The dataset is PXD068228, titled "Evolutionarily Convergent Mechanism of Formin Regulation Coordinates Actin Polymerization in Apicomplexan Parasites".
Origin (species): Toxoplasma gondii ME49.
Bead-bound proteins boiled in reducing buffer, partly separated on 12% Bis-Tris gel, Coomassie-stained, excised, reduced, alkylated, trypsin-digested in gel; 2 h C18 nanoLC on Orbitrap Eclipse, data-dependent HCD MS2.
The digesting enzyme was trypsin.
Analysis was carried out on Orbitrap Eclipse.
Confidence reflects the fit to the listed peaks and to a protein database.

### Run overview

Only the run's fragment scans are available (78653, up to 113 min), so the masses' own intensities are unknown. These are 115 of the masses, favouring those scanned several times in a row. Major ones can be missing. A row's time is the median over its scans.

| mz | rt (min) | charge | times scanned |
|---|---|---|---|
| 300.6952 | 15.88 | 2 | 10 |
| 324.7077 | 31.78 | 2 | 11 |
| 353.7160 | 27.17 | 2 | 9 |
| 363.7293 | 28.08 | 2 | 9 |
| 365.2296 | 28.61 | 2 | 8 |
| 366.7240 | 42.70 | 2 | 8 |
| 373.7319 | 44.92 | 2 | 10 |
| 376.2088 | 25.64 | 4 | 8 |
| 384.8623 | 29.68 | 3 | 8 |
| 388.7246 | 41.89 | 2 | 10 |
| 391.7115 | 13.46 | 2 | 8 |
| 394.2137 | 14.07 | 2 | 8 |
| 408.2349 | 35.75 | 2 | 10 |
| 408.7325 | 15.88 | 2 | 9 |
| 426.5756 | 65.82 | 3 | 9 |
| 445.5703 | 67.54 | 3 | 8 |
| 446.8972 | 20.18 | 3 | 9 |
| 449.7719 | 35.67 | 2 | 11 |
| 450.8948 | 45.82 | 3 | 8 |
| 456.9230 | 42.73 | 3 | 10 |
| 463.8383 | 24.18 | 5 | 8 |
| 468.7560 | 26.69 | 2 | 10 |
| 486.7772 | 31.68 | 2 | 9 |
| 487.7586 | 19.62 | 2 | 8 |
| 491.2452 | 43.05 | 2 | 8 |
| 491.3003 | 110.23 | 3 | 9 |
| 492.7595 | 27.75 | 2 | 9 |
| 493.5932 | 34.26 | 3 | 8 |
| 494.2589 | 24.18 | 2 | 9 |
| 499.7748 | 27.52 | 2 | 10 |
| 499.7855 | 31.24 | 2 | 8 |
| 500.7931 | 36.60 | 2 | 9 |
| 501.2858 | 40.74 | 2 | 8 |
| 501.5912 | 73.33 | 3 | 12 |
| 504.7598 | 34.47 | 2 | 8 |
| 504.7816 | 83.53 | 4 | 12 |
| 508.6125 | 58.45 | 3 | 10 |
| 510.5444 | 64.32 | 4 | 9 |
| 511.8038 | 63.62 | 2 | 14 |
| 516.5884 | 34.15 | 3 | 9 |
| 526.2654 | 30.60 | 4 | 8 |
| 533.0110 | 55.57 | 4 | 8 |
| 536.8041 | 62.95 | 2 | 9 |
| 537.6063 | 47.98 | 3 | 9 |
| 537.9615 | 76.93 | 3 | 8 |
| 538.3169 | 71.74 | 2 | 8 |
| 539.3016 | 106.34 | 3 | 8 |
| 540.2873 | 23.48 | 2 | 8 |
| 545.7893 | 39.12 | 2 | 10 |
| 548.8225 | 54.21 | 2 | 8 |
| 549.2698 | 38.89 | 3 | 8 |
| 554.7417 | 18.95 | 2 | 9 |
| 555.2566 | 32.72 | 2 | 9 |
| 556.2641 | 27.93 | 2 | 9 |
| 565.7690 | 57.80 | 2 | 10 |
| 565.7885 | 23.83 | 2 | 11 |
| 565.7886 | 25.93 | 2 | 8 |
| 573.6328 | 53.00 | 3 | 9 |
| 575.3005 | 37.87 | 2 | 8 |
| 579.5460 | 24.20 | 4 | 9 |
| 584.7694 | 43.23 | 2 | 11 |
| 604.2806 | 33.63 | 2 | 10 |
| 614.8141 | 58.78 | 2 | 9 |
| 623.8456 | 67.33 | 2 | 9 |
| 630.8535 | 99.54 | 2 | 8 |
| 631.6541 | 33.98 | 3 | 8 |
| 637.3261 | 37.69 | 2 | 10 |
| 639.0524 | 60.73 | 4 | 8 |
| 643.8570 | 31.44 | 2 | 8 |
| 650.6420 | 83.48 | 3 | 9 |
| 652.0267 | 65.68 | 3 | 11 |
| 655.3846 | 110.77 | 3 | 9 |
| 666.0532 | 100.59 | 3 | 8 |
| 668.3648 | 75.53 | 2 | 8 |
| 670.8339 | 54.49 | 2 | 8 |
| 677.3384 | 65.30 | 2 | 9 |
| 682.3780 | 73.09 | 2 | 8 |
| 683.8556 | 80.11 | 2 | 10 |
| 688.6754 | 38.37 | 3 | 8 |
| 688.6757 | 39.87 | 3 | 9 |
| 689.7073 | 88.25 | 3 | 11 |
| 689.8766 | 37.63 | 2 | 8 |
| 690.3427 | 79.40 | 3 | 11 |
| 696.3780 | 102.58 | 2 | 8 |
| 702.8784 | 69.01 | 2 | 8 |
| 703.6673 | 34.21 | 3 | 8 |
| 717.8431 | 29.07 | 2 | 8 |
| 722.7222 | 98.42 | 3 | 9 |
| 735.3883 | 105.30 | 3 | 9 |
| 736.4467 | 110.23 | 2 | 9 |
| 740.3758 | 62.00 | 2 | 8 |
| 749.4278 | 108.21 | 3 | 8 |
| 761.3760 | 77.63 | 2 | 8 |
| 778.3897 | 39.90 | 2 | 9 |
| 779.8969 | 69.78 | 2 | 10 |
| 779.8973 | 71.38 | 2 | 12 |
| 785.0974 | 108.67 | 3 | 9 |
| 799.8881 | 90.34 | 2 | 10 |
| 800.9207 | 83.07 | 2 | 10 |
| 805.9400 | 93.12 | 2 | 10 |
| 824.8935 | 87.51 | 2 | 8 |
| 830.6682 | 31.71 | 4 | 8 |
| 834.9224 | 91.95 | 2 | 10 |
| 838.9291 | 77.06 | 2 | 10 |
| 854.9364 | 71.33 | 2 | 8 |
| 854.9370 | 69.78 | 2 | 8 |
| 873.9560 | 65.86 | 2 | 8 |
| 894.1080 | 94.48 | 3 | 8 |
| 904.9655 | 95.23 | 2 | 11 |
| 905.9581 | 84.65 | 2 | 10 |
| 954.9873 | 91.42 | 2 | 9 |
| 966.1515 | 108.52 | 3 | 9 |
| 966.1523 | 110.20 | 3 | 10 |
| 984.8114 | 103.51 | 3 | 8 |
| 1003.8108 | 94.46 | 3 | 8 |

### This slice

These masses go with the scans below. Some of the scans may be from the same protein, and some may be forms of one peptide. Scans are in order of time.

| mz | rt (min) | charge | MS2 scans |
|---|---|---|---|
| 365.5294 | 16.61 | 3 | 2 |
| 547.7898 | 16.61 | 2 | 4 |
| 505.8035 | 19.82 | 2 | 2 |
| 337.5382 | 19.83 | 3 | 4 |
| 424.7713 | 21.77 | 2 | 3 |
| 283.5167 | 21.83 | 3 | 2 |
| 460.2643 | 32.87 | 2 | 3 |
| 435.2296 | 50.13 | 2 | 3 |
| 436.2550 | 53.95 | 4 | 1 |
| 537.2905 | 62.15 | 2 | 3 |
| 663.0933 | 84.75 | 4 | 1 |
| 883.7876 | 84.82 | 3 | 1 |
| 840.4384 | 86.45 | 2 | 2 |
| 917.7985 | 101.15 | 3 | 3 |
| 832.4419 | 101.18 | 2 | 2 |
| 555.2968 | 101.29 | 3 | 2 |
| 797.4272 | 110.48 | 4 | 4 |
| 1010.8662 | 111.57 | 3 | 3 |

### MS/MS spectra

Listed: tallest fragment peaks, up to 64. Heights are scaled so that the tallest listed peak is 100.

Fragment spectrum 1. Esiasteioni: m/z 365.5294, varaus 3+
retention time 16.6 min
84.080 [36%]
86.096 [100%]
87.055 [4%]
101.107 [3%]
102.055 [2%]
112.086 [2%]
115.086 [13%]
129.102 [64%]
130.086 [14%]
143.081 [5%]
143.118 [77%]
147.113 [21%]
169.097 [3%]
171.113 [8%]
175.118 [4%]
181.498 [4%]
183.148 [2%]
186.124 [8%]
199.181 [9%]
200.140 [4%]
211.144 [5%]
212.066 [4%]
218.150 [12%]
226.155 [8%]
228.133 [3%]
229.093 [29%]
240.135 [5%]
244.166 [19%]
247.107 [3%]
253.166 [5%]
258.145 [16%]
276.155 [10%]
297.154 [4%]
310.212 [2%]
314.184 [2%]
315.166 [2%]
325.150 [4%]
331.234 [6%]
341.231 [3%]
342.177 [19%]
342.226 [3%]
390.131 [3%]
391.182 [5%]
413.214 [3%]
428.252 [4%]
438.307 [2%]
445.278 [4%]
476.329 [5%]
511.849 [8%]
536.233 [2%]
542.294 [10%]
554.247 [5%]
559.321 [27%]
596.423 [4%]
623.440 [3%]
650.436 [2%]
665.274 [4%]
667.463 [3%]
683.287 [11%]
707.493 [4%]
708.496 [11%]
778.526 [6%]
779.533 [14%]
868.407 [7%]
Peak identities:
147.113: y1 +K
276.155: y2 +E
391.182: y3 +D
554.247: y4 +Y
683.287: y5 +E
868.407: y7 +GK
129.102: y1-H2O
130.086: y1-NH3
258.145: y2-H2O
536.233: y4-H2O
665.274: y5-H2O
199.181: a2
297.154: int. GKE-H2O
315.166: int. GKE
428.252: int. LGKE
84.080: K-NH3 immonium
86.096: L/I immonium
101.107: K immonium
102.055: E immonium
Peptide: LLGKEYDEK (confidence 99%)

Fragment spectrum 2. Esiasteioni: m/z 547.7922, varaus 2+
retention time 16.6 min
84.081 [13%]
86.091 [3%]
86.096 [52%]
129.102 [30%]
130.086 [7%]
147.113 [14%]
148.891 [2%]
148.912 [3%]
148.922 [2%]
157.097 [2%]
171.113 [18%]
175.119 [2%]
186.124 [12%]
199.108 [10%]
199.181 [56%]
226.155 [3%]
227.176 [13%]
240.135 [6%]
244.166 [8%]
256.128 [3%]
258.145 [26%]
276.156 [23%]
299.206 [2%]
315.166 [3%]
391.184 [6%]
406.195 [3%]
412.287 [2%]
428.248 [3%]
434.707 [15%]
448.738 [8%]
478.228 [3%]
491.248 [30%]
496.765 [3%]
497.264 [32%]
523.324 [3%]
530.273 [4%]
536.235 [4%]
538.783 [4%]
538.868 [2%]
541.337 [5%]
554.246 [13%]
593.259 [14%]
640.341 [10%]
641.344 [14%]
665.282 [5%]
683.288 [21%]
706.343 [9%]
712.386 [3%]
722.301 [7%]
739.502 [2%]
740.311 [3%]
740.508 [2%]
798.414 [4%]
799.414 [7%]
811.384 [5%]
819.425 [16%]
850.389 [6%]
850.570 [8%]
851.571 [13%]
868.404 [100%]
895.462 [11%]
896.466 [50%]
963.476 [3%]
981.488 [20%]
Same neutral mass as scan 1, at another charge and at about the same time. Shared peaks include scan 1's y1, y2, y3, y4, y5 and y7.
Peak identities:
147.113: y1 +K
276.156: y2 +E
391.184: y3 +D
554.246: y4 +Y
683.288: y5 +E
811.384: y6 +K
406.195: y6++
868.404: y7 +G
434.707: y7++
981.488: y8 +L
491.248: y8++
227.176: b2 +LL
541.337: b5 +GKE
819.425: b7 +YD
129.102: y1-H2O
130.086: y1-NH3
258.145: y2-H2O
536.235: y4-H2O
665.282: y5-H2O
850.389: y7-H2O
963.476: y8-H2O
523.324: b5-H2O
199.181: a2
538.783: p-H2O++
171.113: int. LG
186.124: int. GK
299.206: int. LGK
315.166: int. GKE
428.248: int. LGKE
478.228: int. GKEY
84.081: K-NH3 immonium
86.096: L/I immonium
Peptide: LLGKEYDEK (confidence 99%)

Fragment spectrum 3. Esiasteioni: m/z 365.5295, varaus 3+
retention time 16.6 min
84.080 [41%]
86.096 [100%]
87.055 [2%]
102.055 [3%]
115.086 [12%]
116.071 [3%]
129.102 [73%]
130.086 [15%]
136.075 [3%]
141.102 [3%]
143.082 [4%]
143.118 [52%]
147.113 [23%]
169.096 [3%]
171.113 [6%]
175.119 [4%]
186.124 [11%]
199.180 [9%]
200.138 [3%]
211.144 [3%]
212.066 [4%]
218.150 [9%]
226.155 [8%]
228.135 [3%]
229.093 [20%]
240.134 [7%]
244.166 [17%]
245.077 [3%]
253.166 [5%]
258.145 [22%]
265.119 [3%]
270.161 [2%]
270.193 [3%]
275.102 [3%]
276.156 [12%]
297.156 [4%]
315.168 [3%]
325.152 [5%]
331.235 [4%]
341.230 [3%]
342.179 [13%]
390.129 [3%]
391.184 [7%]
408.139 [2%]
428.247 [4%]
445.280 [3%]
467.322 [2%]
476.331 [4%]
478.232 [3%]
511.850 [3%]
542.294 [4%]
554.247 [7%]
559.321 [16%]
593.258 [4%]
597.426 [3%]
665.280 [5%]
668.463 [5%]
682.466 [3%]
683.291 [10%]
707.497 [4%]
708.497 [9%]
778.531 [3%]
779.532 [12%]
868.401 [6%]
The same precursor as scan 1 and at about the same time. Shared peaks include scan 1's y1, y2, y3, y4, y5 and y7.
Peak identities:
147.113: y1 +K
276.156: y2 +E
391.184: y3 +D
554.247: y4 +Y
683.291: y5 +E
868.401: y7 +GK
129.102: y1-H2O
130.086: y1-NH3
258.145: y2-H2O
665.280: y5-H2O
199.180: a2
297.156: int. GKE-H2O
315.168: int. GKE
390.129: int. EYD-H2O
408.139: int. EYD
478.232: int. GKEY
84.080: K-NH3 immonium
86.096: L/I immonium
102.055: E immonium
136.075: Y immonium
Peptide: LLGKEYDEK (confidence 99%)

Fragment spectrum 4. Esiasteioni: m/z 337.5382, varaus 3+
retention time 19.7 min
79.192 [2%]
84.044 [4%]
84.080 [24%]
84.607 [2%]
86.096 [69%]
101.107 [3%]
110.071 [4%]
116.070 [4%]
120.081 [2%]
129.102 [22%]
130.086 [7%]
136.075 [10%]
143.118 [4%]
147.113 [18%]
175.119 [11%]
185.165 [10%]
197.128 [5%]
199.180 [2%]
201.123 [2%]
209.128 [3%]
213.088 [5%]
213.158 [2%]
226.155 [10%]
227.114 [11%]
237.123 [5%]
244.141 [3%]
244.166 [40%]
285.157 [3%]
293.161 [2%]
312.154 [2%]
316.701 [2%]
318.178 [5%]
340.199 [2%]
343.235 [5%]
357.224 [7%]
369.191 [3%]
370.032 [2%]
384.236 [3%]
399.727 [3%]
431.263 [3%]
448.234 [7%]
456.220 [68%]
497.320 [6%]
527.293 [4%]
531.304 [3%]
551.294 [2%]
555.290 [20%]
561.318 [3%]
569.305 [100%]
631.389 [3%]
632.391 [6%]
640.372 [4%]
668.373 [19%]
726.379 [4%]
Peak identities:
147.113: y1 +K
244.166: y2 +P
343.235: y3 +V
399.727: y7++
213.158: b2 +VL
668.373: b6
129.102: y1-H2O
130.086: y1-NH3
226.155: y2-H2O
185.165: a2
312.154: int. PDV
357.224: int. LSR
369.191: int. RPD
456.220: int. SRPD
84.080: K-NH3 immonium
86.096: L/I immonium
101.107: K immonium
Peptide: VLSRPDVPK (confidence 95%)

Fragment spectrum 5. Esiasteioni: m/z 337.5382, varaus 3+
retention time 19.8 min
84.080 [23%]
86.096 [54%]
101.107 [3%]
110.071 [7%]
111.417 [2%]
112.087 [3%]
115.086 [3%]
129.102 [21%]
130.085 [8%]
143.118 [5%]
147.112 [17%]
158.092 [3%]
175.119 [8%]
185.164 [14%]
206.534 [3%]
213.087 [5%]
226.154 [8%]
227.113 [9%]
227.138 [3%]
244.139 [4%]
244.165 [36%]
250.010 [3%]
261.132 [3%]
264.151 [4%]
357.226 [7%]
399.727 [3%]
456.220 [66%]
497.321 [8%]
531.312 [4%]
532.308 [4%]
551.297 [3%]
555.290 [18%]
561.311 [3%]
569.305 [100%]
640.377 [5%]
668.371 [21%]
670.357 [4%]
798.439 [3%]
Same precursor as scan 4 and at about the same time. Recurring here: scan 4's b6, y1, y2 and y7++.
Peak identities:
147.112: y1 +K
244.165: y2 +P
798.439: y7
399.727: y7++
668.371: b6
129.102: y1-H2O
130.085: y1-NH3
226.154: y2-H2O
227.138: y2-NH3
185.164: a2
640.377: a6
357.226: int. LSR
456.220: int. SRPD
84.080: K-NH3 immonium
86.096: L/I immonium
101.107: K immonium
112.087: R-NH3 immonium
Peptide: VLSRPDVPK (confidence 98%)

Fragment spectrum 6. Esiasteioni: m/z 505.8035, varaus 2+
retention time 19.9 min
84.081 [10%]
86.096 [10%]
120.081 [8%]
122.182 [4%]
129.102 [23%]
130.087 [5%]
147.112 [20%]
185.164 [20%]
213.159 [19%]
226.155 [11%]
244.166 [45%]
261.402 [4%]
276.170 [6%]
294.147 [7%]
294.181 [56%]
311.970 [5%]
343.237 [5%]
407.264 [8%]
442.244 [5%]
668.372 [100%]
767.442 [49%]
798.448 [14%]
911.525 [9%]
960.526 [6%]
Same neutral mass as scan 4, at another charge and at about the same time. The peaks in common include that scan's b2, b6, y1, y2 and y3.
Peak identities:
147.112: y1 +K
244.166: y2 +P
343.237: y3 +V
798.448: y7
911.525: y8 +L
213.159: b2 +VL
668.372: b6
767.442: b7 +V
129.102: y1-H2O
130.087: y1-NH3
226.155: y2-H2O
185.164: a2
84.081: K-NH3 immonium
86.096: L/I immonium
Peptide: VLSRPDVPK (confidence 99%)

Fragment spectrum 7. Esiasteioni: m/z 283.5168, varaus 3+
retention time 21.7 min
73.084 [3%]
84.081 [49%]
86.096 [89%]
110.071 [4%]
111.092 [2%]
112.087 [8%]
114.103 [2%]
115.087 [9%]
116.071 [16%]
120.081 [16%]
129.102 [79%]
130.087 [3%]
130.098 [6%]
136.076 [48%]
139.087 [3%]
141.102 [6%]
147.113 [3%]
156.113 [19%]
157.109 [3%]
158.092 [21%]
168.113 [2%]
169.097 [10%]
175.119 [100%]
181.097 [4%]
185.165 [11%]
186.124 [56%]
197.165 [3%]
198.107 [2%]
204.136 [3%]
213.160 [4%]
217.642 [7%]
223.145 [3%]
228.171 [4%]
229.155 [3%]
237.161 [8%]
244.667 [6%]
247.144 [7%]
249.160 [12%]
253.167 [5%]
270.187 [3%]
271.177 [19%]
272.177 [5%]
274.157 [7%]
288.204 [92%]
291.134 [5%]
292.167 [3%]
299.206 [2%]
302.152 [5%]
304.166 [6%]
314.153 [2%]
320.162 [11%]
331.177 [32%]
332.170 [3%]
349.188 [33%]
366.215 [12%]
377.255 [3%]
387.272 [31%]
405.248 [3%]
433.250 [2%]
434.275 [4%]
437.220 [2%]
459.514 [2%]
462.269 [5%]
Peak identities:
175.119: y1 +R
288.204: y2 +L
387.272: y3 +V
186.124: b2 +GK
349.188: b3 +Y
462.269: b4 +I
157.109: y1-H2O
158.092: y1-NH3
271.177: y2-NH3
168.113: b2-H2O
169.097: b2-NH3
331.177: b3-H2O
434.275: a4
185.165: int. IV-CO
213.160: int. IV
292.167: int. KY
405.248: int. KYI
84.081: K-NH3 immonium
86.096: L/I immonium
112.087: R-NH3 immonium
136.076: Y immonium
Peptide: GKYIVLR (confidence 95%)

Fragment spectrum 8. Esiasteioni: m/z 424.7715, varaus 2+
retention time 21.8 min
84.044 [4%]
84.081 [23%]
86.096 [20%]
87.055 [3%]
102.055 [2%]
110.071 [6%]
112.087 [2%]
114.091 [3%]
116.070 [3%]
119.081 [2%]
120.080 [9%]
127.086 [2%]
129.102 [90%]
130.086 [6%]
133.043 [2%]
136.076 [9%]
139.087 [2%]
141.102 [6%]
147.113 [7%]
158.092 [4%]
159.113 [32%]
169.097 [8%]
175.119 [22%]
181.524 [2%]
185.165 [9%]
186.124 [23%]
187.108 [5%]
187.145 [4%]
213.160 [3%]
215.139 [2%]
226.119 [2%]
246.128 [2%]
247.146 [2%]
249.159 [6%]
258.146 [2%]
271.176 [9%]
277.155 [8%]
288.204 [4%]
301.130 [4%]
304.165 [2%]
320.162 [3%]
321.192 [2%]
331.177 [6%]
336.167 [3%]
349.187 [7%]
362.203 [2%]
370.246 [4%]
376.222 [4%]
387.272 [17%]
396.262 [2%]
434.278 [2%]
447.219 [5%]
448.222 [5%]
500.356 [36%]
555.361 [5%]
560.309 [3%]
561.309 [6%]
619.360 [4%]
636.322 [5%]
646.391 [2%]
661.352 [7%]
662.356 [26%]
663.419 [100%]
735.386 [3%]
Same neutral mass as scan 7, at another charge and at about the same time. Recurring here: that scan's b2, b3, y1, y2 and y3.
Peak identities:
175.119: y1 +R
288.204: y2 +L
387.272: y3 +V
500.356: y4 +I
663.419: y5 +Y
396.262: y6++ +K
186.124: b2 +GK
349.187: b3 +Y
158.092: y1-NH3
271.176: y2-NH3
370.246: y3-NH3
646.391: y5-NH3
169.097: b2-NH3
331.177: b3-H2O
321.192: a3
185.165: int. IV-CO
213.160: int. IV
249.159: int. YI-CO
277.155: int. YI
376.222: int. YIV
84.081: K-NH3 immonium
86.096: L/I immonium
112.087: R-NH3 immonium
136.076: Y immonium
Peptide: GKYIVLR (confidence 99%)

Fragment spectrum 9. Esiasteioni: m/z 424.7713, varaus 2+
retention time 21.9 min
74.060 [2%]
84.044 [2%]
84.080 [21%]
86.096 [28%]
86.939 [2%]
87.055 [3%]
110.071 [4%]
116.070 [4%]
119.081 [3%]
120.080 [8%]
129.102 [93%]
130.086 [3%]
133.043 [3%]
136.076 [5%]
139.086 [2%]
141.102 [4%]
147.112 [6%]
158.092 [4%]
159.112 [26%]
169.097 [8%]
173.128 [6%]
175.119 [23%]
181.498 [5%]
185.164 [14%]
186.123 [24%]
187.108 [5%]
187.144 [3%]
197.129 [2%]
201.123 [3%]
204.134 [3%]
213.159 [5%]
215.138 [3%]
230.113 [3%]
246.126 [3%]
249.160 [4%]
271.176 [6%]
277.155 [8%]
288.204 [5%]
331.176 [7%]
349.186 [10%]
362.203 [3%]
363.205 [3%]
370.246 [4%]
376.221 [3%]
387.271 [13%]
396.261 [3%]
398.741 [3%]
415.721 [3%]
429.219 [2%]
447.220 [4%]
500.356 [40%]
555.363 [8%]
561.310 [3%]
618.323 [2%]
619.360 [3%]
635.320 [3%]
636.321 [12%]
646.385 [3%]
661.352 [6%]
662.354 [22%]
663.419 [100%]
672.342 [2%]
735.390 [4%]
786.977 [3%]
The same precursor as scan 8 and at about the same time. The peaks in common include scan 8's b2, b3, y1, y2, y3, y4, y5 and y6++.
Peak identities:
175.119: y1 +R
288.204: y2 +L
387.271: y3 +V
500.356: y4 +I
663.419: y5 +Y
396.261: y6++ +K
186.123: b2 +GK
349.186: b3 +Y
158.092: y1-NH3
271.176: y2-NH3
370.246: y3-NH3
646.385: y5-NH3
169.097: b2-NH3
331.176: b3-H2O
185.164: int. IV-CO
213.159: int. IV
249.160: int. YI-CO
277.155: int. YI
376.221: int. YIV
84.080: K-NH3 immonium
86.096: L/I immonium
136.076: Y immonium
Peptide: GKYIVLR (confidence 99%)

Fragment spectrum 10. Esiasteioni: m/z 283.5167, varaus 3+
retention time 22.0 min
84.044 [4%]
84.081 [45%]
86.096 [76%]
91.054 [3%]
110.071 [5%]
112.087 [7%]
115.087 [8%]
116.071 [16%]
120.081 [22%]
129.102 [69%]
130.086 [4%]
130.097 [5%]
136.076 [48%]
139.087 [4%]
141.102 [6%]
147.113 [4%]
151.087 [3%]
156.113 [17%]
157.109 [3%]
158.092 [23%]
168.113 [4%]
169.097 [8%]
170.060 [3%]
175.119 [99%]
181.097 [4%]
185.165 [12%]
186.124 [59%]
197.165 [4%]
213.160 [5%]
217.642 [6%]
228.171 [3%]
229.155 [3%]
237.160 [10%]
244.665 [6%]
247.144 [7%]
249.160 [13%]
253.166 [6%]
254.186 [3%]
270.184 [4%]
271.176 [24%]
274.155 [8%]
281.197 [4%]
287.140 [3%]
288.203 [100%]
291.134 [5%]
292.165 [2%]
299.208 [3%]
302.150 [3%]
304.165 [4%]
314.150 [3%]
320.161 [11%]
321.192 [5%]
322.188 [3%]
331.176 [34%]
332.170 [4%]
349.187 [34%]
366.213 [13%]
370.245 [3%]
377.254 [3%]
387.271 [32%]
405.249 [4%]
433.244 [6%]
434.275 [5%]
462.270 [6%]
Same neutral mass as scan 8, in a different charge state and at about the same time. Shared peaks include that scan's b2, b3, y1, y2 and y3.
Peak identities:
175.119: y1 +R
288.203: y2 +L
387.271: y3 +V
186.124: b2 +GK
349.187: b3 +Y
462.270: b4 +I
157.109: y1-H2O
158.092: y1-NH3
271.176: y2-NH3
370.245: y3-NH3
168.113: b2-H2O
169.097: b2-NH3
331.176: b3-H2O
321.192: a3
434.275: a4
185.165: int. IV-CO
213.160: int. IV
292.165: int. KY
405.249: int. KYI
84.081: K-NH3 immonium
86.096: L/I immonium
112.087: R-NH3 immonium
136.076: Y immonium
Peptide: GKYIVLR (confidence 98%)

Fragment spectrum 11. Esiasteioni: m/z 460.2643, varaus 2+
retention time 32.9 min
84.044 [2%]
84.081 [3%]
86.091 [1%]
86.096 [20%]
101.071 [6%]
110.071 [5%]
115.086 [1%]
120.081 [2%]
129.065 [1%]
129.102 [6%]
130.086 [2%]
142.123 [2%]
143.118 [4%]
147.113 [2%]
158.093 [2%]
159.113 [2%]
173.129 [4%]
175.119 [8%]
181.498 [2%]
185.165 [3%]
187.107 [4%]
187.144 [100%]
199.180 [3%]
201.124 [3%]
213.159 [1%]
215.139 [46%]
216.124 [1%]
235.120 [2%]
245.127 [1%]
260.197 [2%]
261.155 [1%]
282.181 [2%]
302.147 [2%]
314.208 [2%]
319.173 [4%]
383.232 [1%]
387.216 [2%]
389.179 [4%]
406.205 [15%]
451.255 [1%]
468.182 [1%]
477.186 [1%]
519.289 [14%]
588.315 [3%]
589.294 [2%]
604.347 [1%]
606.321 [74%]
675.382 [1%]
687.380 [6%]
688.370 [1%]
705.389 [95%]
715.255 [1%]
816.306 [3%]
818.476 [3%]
Peak identities:
175.119: y1 +R
319.173: y3 +GS
406.205: y4 +S
519.289: y5 +L
606.321: y6 +S
705.389: y7 +V
818.476: y8 +L
215.139: b2 +TL
314.208: b3 +V
158.093: y1-NH3
245.127: y2-NH3
302.147: y3-NH3
389.179: y4-NH3
588.315: y6-H2O
589.294: y6-NH3
687.380: y7-H2O
688.370: y7-NH3
383.232: b4-H2O
187.144: a2
451.255: p-H2O++
159.113: int. VS-CO
173.129: int. SL-CO
185.165: int. LV-CO
187.107: int. VS
201.124: int. SL
213.159: int. LV
86.096: L/I immonium
Peptide: TLVSLSGSR (confidence 99%)

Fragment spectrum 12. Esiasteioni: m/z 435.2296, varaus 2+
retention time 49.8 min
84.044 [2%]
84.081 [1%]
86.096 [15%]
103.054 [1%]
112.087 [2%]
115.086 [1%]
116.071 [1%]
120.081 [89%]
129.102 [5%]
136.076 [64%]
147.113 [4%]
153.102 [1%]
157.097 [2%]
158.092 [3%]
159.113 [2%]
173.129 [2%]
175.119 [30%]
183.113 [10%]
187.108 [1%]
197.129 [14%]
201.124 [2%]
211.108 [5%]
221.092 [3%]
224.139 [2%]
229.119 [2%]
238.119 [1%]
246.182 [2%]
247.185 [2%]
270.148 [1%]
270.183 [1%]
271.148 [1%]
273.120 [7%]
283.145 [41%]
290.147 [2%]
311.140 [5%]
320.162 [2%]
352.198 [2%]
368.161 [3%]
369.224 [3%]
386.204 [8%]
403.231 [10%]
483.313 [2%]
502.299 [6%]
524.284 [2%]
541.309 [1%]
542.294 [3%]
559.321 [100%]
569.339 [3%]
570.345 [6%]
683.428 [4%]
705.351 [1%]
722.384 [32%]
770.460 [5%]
Peak identities:
175.119: y1 +R
290.147: y2 +D
403.231: y3 +L
502.299: y4 +V
559.321: y5 +G
722.384: y6 +Y
311.140: b2 +FY
368.161: b3 +G
158.092: y1-NH3
273.120: y2-NH3
386.204: y3-NH3
541.309: y5-H2O
542.294: y5-NH3
705.351: y6-NH3
283.145: a2
129.102: int. GV-CO
157.097: int. GV
201.124: int. LD-CO
221.092: int. YG
229.119: int. LD
270.183: int. GVL
320.162: int. YGV
86.096: L/I immonium
112.087: R-NH3 immonium
120.081: F immonium
136.076: Y immonium
Peptide: FYGVLDR (confidence 99%)

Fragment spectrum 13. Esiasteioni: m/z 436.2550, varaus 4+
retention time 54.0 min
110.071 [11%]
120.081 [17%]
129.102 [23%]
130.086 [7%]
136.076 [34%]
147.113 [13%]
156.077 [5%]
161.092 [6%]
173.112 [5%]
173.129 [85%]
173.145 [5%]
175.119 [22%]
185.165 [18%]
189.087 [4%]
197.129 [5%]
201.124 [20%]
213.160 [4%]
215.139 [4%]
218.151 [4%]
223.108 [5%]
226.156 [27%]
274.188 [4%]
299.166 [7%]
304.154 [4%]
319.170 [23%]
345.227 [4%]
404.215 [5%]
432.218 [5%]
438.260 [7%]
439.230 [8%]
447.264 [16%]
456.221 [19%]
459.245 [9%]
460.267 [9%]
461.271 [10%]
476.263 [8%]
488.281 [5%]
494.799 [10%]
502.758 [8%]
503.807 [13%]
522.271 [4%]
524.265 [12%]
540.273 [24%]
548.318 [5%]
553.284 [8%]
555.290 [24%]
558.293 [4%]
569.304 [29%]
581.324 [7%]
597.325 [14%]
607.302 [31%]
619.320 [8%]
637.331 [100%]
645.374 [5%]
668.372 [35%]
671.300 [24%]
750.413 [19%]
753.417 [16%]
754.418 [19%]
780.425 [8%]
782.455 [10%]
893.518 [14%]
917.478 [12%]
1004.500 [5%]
Peak identities:
175.119: y1 +R
439.230: y3 +TY
540.273: y4 +T
637.331: y5 +P
319.170: y5++
750.413: y6 +L
488.281: y8++ +PK
548.318: y14+++
213.160: b2 +VL
668.372: b6
522.271: y4-H2O
619.320: y5-H2O
185.165: a2
456.221: int. SRPD
136.076: Y immonium
Peptide: VLSRPDVPKLPTTYR (confidence 99%)

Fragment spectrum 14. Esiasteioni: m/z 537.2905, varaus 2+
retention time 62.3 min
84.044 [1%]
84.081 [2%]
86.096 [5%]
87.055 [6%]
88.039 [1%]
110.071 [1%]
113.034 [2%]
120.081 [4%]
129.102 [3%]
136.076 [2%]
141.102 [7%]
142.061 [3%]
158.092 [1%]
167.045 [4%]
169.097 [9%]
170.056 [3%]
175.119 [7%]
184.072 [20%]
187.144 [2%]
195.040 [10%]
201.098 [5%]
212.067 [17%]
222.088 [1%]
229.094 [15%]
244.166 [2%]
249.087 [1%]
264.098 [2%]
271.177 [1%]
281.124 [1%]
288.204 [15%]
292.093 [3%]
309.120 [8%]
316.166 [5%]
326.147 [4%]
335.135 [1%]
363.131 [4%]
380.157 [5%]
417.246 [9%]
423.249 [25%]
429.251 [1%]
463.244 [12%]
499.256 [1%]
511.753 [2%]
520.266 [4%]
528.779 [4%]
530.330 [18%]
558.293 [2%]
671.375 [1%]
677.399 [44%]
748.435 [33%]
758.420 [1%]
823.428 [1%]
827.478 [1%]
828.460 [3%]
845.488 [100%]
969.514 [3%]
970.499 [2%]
Peak identities:
175.119: y1 +R
288.204: y2 +L
417.246: y3 +E
530.330: y4 +L
677.399: y5 +F
748.435: y6 +A
845.488: y7 +P
423.249: y7++
229.094: b2 +NN
326.147: b3 +P
158.092: y1-NH3
271.177: y2-NH3
827.478: y7-H2O
828.460: y7-NH3
212.067: b2-NH3
309.120: b3-NH3
380.157: b4-NH3
87.055: a1
201.098: a2
528.779: p-NH3++
141.102: int. PA-CO
169.097: int. PA
316.166: int. PAF
429.251: int. PAFL
558.293: int. PAFLE
671.375: int. PAFLEL
84.044: E-H2O immonium
86.096: L/I immonium
120.081: F immonium
Peptide: NNPAFLELR (confidence 99%)

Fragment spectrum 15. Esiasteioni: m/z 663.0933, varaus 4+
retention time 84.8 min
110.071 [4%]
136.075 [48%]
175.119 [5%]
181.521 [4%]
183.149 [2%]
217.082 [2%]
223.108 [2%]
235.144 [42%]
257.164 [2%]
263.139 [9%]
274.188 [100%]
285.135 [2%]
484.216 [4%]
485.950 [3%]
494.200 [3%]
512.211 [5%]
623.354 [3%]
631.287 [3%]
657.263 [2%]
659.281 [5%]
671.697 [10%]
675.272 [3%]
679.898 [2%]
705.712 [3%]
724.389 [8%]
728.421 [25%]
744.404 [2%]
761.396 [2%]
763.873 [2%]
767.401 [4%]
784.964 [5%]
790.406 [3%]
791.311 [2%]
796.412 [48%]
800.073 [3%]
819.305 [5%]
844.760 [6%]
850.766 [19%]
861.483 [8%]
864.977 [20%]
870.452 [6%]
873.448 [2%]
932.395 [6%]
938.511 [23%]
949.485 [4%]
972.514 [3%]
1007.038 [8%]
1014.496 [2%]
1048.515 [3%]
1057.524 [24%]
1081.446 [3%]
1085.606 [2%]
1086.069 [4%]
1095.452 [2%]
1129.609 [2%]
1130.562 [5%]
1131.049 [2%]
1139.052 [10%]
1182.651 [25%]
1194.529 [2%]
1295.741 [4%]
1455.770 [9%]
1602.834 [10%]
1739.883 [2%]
Peak identities:
175.119: y1 +R
274.188: y2 +V
861.483: y7
623.354: y10++ +VER
679.898: y11++ +L
728.421: y12++ +P
485.950: y12+++
784.964: y13++ +I
864.977: y14++ +C[+57.0215]
938.511: y15++ +F
1007.038: y16++ +H
671.697: y16+++
1086.069: y18++ +GT
724.389: y18+++
767.401: y19+++ +E
796.412: y20+++ +S
850.766: y21+++ +Y
263.139: b2 +VY
1081.446: b9
1194.529: b10 +I
257.164: y2-NH3
1129.609: y9-NH3
235.144: a2
217.082: int. SE
285.135: int. HF
110.071: H immonium
136.075: Y immonium
Peptide: VYSEGTHFC[+57.0215]IPLVERPVIYDVR (confidence 99%)

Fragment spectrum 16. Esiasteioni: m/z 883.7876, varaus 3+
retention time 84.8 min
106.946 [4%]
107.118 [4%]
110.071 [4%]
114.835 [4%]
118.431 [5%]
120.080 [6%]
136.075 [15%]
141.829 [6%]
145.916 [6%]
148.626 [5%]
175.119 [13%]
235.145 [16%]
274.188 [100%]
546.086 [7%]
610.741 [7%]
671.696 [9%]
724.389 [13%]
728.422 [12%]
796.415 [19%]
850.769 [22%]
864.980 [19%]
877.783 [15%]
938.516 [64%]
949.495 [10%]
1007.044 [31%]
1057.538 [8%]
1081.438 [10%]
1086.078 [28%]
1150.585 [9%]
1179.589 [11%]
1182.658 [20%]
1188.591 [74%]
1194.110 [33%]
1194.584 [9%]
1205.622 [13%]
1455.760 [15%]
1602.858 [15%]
The same neutral mass as scan 15, at another charge and at about the same time. Recurring here: that scan's y2, y12++, y14++, y15++, y16++, y18++, y20+++ and y21+++.
Peak identities:
175.119: y1 +R
274.188: y2 +V
728.422: y12++
864.980: y14++ +C[+57.0215]I
938.516: y15++ +F
1007.044: y16++ +H
1086.078: y18++ +GT
1194.110: y20++ +SE
796.415: y20+++
850.769: y21+++ +Y
1081.438: b9
1188.591: b20++
1179.589: b20-H2O++
235.145: a2
877.783: p-H2O+++
110.071: H immonium
120.080: F immonium
136.075: Y immonium
Peptide: VYSEGTHFC[+57.0215]IPLVERPVIYDVR (confidence 90%)

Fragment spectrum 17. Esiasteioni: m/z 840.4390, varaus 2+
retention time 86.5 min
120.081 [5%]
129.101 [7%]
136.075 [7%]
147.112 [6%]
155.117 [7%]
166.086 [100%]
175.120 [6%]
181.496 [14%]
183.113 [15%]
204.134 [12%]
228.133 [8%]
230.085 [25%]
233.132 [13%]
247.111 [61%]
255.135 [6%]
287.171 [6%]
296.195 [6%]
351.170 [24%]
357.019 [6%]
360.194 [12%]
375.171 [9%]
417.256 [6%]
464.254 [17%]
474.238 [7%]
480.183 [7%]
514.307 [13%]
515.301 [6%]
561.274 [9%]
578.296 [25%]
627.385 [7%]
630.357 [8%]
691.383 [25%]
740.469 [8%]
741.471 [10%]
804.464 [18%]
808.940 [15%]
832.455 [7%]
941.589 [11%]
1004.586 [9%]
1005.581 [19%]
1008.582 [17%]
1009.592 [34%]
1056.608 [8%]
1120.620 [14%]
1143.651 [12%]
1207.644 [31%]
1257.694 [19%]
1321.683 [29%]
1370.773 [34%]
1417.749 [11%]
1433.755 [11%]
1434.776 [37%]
Peak identities:
147.112: y1 +K
204.134: y2 +G
351.170: y3 +M[+15.9949]
464.254: y4 +L
578.296: y5 +N
691.383: y6 +L
804.464: y7 +L
1004.586: y9 +SL
1433.755: y13
247.111: b2 +VM[+15.9949]
360.194: b3 +L
474.238: b4 +N
561.274: b5 +S
129.101: y1-H2O
287.171: y3-CH4SO
627.385: y6-CH4SO
740.469: y7-CH4SO
183.113: b2-CH4SO
296.195: b3-CH4SO
375.171: int. M[+15.9949]LN
Peptide: VM[+15.9949]LNSDSLLLNLM[+15.9949]GK (confidence 99%)

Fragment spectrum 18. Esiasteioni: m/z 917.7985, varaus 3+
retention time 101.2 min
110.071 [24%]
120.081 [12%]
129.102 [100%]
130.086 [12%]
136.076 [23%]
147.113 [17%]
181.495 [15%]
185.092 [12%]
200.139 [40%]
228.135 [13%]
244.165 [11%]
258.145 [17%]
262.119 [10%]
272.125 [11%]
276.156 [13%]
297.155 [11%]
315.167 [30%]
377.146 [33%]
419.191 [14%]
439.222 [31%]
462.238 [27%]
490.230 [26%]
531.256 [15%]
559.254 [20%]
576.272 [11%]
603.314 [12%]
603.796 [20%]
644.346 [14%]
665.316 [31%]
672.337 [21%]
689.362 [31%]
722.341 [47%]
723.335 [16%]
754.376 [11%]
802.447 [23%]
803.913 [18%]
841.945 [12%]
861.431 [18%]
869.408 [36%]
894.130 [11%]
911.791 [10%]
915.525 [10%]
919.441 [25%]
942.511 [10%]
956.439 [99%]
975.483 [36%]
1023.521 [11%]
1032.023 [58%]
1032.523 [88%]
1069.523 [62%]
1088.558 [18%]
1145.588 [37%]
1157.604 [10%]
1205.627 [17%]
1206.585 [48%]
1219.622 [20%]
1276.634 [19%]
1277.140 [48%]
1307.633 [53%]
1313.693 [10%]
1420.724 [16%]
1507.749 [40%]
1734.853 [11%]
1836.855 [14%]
Peak identities:
147.113: y1 +K
276.156: y2 +E
439.222: y3 +Y
665.316: y5 +PE
722.341: y6 +G
869.408: y7 +F
956.439: y8 +S
1069.523: y9 +L
1206.585: y10 +H
603.796: y10++
1307.633: y11 +T
1420.724: y12 +L
1507.749: y13 +S
754.376: y13++
803.913: y14++ +V
861.431: y15++ +D
1836.855: y16 +D
975.483: y17++ +L
1032.023: y18++ +L
1088.558: y19++ +I
1276.634: y22++ +DFN
894.130: y23+++ +K
200.139: b2 +AK
315.167: b3 +D
462.238: b4 +F
689.362: b6 +NI
802.447: b7 +L
915.525: b8 +L
1145.588: b10 +DD
841.945: b15++
129.102: y1-H2O
130.086: y1-NH3
258.145: y2-H2O
1023.521: y18-NH3++
297.155: b3-H2O
559.254: b5-NH3
672.337: b6-NH3
911.791: p-H2O+++
228.135: int. NI
262.119: int. FN
377.146: int. DFN
490.230: int. DFNI
110.071: H immonium
120.081: F immonium
136.076: Y immonium
1032.523: y18++ M+1
1277.140: y22++ M+1
Peptide: AKDFNILLDDVSLTHLSFGPEYEK (confidence 99%)

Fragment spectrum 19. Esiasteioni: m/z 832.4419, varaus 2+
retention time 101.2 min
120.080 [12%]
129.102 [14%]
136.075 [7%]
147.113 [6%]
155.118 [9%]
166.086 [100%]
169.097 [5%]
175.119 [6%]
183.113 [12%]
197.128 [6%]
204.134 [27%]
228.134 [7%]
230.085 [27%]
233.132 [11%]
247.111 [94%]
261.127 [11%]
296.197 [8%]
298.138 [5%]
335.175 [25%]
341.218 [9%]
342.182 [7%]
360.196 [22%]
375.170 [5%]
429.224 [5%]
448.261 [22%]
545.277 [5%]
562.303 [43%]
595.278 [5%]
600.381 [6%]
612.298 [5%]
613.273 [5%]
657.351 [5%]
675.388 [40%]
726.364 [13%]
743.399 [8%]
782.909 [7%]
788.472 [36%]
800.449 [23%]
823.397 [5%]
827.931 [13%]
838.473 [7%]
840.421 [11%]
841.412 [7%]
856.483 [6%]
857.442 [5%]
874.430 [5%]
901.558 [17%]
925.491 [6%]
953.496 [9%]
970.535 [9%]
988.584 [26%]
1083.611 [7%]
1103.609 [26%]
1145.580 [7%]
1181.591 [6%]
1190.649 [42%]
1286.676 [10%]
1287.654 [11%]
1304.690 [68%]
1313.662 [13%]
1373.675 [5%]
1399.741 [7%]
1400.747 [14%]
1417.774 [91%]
Compared with scan 17, this peptide measures about 15.99 Da lighter. The peaks in common include that scan's b2, b3, y1 and y2. Shifted by that mass: scan 17's y3 to 335.175, y4 to 448.261, y5 to 562.303, y6 to 675.388, y7 to 788.472.
Peak identities:
147.113: y1 +K
204.134: y2 +G
335.175: y3 +M
448.261: y4 +L
562.303: y5 +N
675.388: y6 +L
788.472: y7 +L
901.558: y8 +L
988.584: y9 +S
1103.609: y10 +D
1190.649: y11 +S
1304.690: y12 +N
1417.774: y13 +L
782.909: y14++ +M[+15.9949]
247.111: b2 +VM[+15.9949]
360.196: b3 +L
129.102: y1-H2O
545.277: y5-NH3
1286.676: y12-H2O
1287.654: y12-NH3
1400.747: y13-NH3
183.113: b2-CH4SO
296.197: b3-CH4SO
342.182: b3-H2O
612.298: b6-CH4SO
800.449: p-CH4SO++
228.134: int. LN
233.132: int. M[+15.9949]L-CO
261.127: int. M[+15.9949]L
341.218: int. LLN
375.170: int. M[+15.9949]LN
Peptide: VM[+15.9949]LNSDSLLLNLMGK (confidence 99%)

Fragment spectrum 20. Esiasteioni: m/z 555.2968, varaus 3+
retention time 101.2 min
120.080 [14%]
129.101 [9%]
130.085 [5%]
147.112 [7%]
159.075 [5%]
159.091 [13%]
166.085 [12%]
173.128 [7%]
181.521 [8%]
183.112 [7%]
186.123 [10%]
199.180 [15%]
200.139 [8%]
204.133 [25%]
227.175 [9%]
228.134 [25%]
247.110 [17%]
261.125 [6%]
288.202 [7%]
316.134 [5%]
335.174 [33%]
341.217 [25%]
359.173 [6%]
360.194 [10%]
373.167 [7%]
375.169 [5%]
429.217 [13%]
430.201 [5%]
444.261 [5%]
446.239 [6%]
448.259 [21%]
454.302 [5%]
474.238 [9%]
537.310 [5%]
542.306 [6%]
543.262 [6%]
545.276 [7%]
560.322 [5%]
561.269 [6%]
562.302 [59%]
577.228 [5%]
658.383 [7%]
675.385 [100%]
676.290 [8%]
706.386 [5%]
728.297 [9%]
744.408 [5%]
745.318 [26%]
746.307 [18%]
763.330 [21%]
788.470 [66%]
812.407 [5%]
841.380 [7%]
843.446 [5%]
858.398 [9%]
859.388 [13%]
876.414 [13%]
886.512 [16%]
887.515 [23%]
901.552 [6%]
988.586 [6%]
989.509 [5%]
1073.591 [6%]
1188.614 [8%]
The same neutral mass as scan 19, at another charge and at about the same time. The peaks in common include scan 19's y2, y3, y4, y5, y6, y7, y8 and y9.
Peak identities:
147.112: y1 +K
204.133: y2 +G
335.174: y3 +M
448.259: y4 +L
562.302: y5 +N
675.385: y6 +L
788.470: y7 +L
901.552: y8 +L
988.586: y9 +S
247.110: b2 +VM[+15.9949]
360.194: b3 +L
474.238: b4 +N
561.269: b5 +S
676.290: b6 +D
763.330: b7 +S
876.414: b8 +L
129.101: y1-H2O
130.085: y1-NH3
186.123: y2-H2O
545.276: y5-NH3
183.112: b2-CH4SO
543.262: b5-H2O
745.318: b7-H2O
746.307: b7-NH3
858.398: b8-H2O
859.388: b8-NH3
446.239: a4
199.180: int. LL-CO
200.139: int. LN-CO
227.175: int. LL
228.134: int. LN
261.125: int. M[+15.9949]L
341.217: int. LLN
359.173: int. NLM
375.169: int. M[+15.9949]LN
454.302: int. LLLN
Peptide: VM[+15.9949]LNSDSLLLNLMGK (confidence 99%)

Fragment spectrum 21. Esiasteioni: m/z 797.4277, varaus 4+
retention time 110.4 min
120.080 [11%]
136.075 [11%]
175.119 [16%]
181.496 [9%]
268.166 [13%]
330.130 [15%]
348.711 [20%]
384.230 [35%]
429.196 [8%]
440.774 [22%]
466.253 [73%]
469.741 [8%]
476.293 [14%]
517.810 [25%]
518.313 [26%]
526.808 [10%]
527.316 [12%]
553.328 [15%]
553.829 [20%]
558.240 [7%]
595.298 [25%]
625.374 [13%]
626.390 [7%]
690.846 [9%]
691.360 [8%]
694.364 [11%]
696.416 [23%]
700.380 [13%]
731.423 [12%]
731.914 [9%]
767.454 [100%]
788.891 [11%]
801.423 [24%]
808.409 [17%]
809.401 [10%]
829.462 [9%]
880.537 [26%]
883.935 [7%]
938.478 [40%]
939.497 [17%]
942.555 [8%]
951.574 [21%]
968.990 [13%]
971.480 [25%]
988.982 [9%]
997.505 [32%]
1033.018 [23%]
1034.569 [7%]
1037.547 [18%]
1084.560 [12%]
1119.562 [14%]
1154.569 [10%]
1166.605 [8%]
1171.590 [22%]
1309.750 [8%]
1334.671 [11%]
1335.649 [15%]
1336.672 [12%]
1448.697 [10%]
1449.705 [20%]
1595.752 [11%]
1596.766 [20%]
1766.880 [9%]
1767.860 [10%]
Peak identities:
175.119: y1 +R
466.253: y4 +PGH
595.298: y5 +E
694.364: y6 +V
808.409: y7 +N
971.480: y8 +Y
1084.560: y9 +L
1171.590: y10 +S
1448.697: y12 +NY
1595.752: y13 +F
384.230: b4
625.374: b7 +LGA
696.416: b8 +A
348.711: b8++
767.454: b9 +A
880.537: b10 +L
440.774: b10++
951.574: b11 +A
476.293: b11++
526.808: b12++ +T
1154.569: y10-NH3
1336.672: y27-H2O++
517.810: b12-H2O++
553.328: b13-H2O++
553.829: b13-NH3++
731.423: b18-NH3++
120.080: F immonium
136.075: Y immonium
518.313: b12-H2O++ M+1
1596.766: y13 M+1
Peptide: RLGGLGAAALATAAGGIGLFNYSLYNVEPGHR (confidence 99%)

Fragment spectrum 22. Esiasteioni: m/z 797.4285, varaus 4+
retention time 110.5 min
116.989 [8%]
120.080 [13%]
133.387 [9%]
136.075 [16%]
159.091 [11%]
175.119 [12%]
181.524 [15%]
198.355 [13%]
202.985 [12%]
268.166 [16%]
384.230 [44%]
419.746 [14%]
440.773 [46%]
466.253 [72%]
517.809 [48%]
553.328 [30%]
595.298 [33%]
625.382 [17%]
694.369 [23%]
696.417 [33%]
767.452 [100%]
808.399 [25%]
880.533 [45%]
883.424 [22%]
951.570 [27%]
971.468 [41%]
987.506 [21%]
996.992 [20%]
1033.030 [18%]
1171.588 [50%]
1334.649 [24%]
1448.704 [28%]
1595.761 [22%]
Same precursor as scan 21 and at about the same time. Shared peaks include scan 21's y4, y5, y6, y7, y8, y10, y12 and y13.
Peak identities:
175.119: y1 +R
466.253: y4 +PGH
595.298: y5 +E
694.369: y6 +V
808.399: y7 +N
971.468: y8 +Y
1171.588: y10 +SL
1334.649: y11 +Y
1448.704: y12 +N
1595.761: y13 +F
883.424: y15++ +GL
996.992: y18++ +GGI
384.230: b4
625.382: b7 +LGA
696.417: b8 +A
767.452: b9 +A
880.533: b10 +L
440.773: b10++
951.570: b11 +A
517.809: b12-H2O++
553.328: b13-H2O++
120.080: F immonium
136.075: Y immonium
Peptide: RLGGLGAAALATAAGGIGLFNYSLYNVEPGHR (confidence 99%)

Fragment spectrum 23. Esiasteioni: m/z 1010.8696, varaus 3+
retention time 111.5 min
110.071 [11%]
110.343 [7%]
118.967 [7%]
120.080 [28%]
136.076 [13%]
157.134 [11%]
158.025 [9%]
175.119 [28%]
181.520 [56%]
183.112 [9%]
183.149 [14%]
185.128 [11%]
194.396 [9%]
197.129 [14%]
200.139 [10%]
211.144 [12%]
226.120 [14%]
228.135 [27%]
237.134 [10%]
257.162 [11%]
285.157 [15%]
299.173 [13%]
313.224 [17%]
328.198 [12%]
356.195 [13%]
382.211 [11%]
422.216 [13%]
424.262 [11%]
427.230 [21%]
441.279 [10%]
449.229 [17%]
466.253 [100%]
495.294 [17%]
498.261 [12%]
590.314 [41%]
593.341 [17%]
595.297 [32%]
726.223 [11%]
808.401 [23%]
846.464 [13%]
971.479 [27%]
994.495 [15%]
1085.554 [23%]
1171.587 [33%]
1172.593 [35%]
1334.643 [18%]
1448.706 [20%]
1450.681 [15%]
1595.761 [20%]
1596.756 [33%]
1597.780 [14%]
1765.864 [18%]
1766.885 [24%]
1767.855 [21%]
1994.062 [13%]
Compared with scan 21, the neutral mass is about 156.09 Da lighter. Recurring here: scan 21's y1, y4, y5, y7, y8, y10, y12 and y13. Moved by the same mass: that scan's b4 to 228.135 (b3 here).
Peak identities:
175.119: y1 +R
466.253: y4 +PGH
595.297: y5 +E
808.401: y7 +NV
971.479: y8 +Y
1171.587: y10 +SL
1334.643: y11 +Y
1448.706: y12 +N
1595.761: y13 +F
1765.864: y15 +GL
228.135: b3 +LGG
449.229: y4-NH3
593.341: b8-H2O
200.139: a3
157.134: int. AL-CO
185.128: int. AL
285.157: int. GGLG
299.173: int. GLGA
110.071: H immonium
120.080: F immonium
136.076: Y immonium
1172.593: y10 M+1
1596.756: y13 M+1
Peptide: LGGLGAAALATAAGGIGLFNYSLYNVEPGHR (confidence 90%)

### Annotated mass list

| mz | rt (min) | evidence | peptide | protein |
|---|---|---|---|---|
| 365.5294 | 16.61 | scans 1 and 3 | LLGKEYDEK | Prohibitin (A0A125YWW4) |
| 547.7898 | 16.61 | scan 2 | LLGKEYDEK | Prohibitin (A0A125YWW4) |
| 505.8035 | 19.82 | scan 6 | VLSRPDVPK | Prohibitin (A0A125YWW4) |
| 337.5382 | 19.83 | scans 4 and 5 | VLSRPDVPK | Prohibitin (A0A125YWW4) |
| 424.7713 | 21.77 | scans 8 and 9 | GKYIVLR | Prohibitin (A0A125YWW4) |
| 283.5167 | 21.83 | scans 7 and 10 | GKYIVLR | Prohibitin (A0A125YWW4) |
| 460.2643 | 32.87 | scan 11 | TLVSLSGSR | Prohibitin (A0A125YWW4) |
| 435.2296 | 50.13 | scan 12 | FYGVLDR | Prohibitin (A0A125YWW4) |
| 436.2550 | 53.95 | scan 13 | VLSRPDVPKLPTTYR | Prohibitin (A0A125YWW4) |
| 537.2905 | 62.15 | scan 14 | NNPAFLELR | Prohibitin (A0A125YWW4) |
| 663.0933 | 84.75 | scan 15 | VYSEGTHFC[+57.0215]IPLVERPVIYDVR | Prohibitin (A0A125YWW4) |
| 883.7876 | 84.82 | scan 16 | VYSEGTHFC[+57.0215]IPLVERPVIYDVR | Prohibitin (A0A125YWW4) |
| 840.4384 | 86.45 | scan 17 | VM[+15.9949]LNSDSLLLNLM[+15.9949]GK | Prohibitin (A0A125YWW4) |
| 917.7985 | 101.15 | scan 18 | AKDFNILLDDVSLTHLSFGPEYEK | Prohibitin (A0A125YWW4) |
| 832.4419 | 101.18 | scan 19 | VM[+15.9949]LNSDSLLLNLMGK | Prohibitin (A0A125YWW4) |
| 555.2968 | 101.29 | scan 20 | VM[+15.9949]LNSDSLLLNLMGK | Prohibitin (A0A125YWW4) |
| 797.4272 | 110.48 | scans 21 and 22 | RLGGLGAAALATAAGGIGLFNYSLYNVEPGHR | Prohibitin (A0A125YWW4) |
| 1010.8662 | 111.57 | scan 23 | LGGLGAAALATAAGGIGLFNYSLYNVEPGHR | Prohibitin (A0A125YWW4) |

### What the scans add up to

- Scans 1, 2, 3, 4, 5, 6, 7, 8, 9, 10, 11, 12, 13, 14, 15, 16, 17, 18, 19, 20, 21, 22 and 23: 12 peptides of Prohibitin (TGME49_233100, A0A125YWW4). These scans cover residues 10-41, 48-76, 81-89, 100-123, 164-187, 202-208, 236-244 and 263-277 of its 290 residues.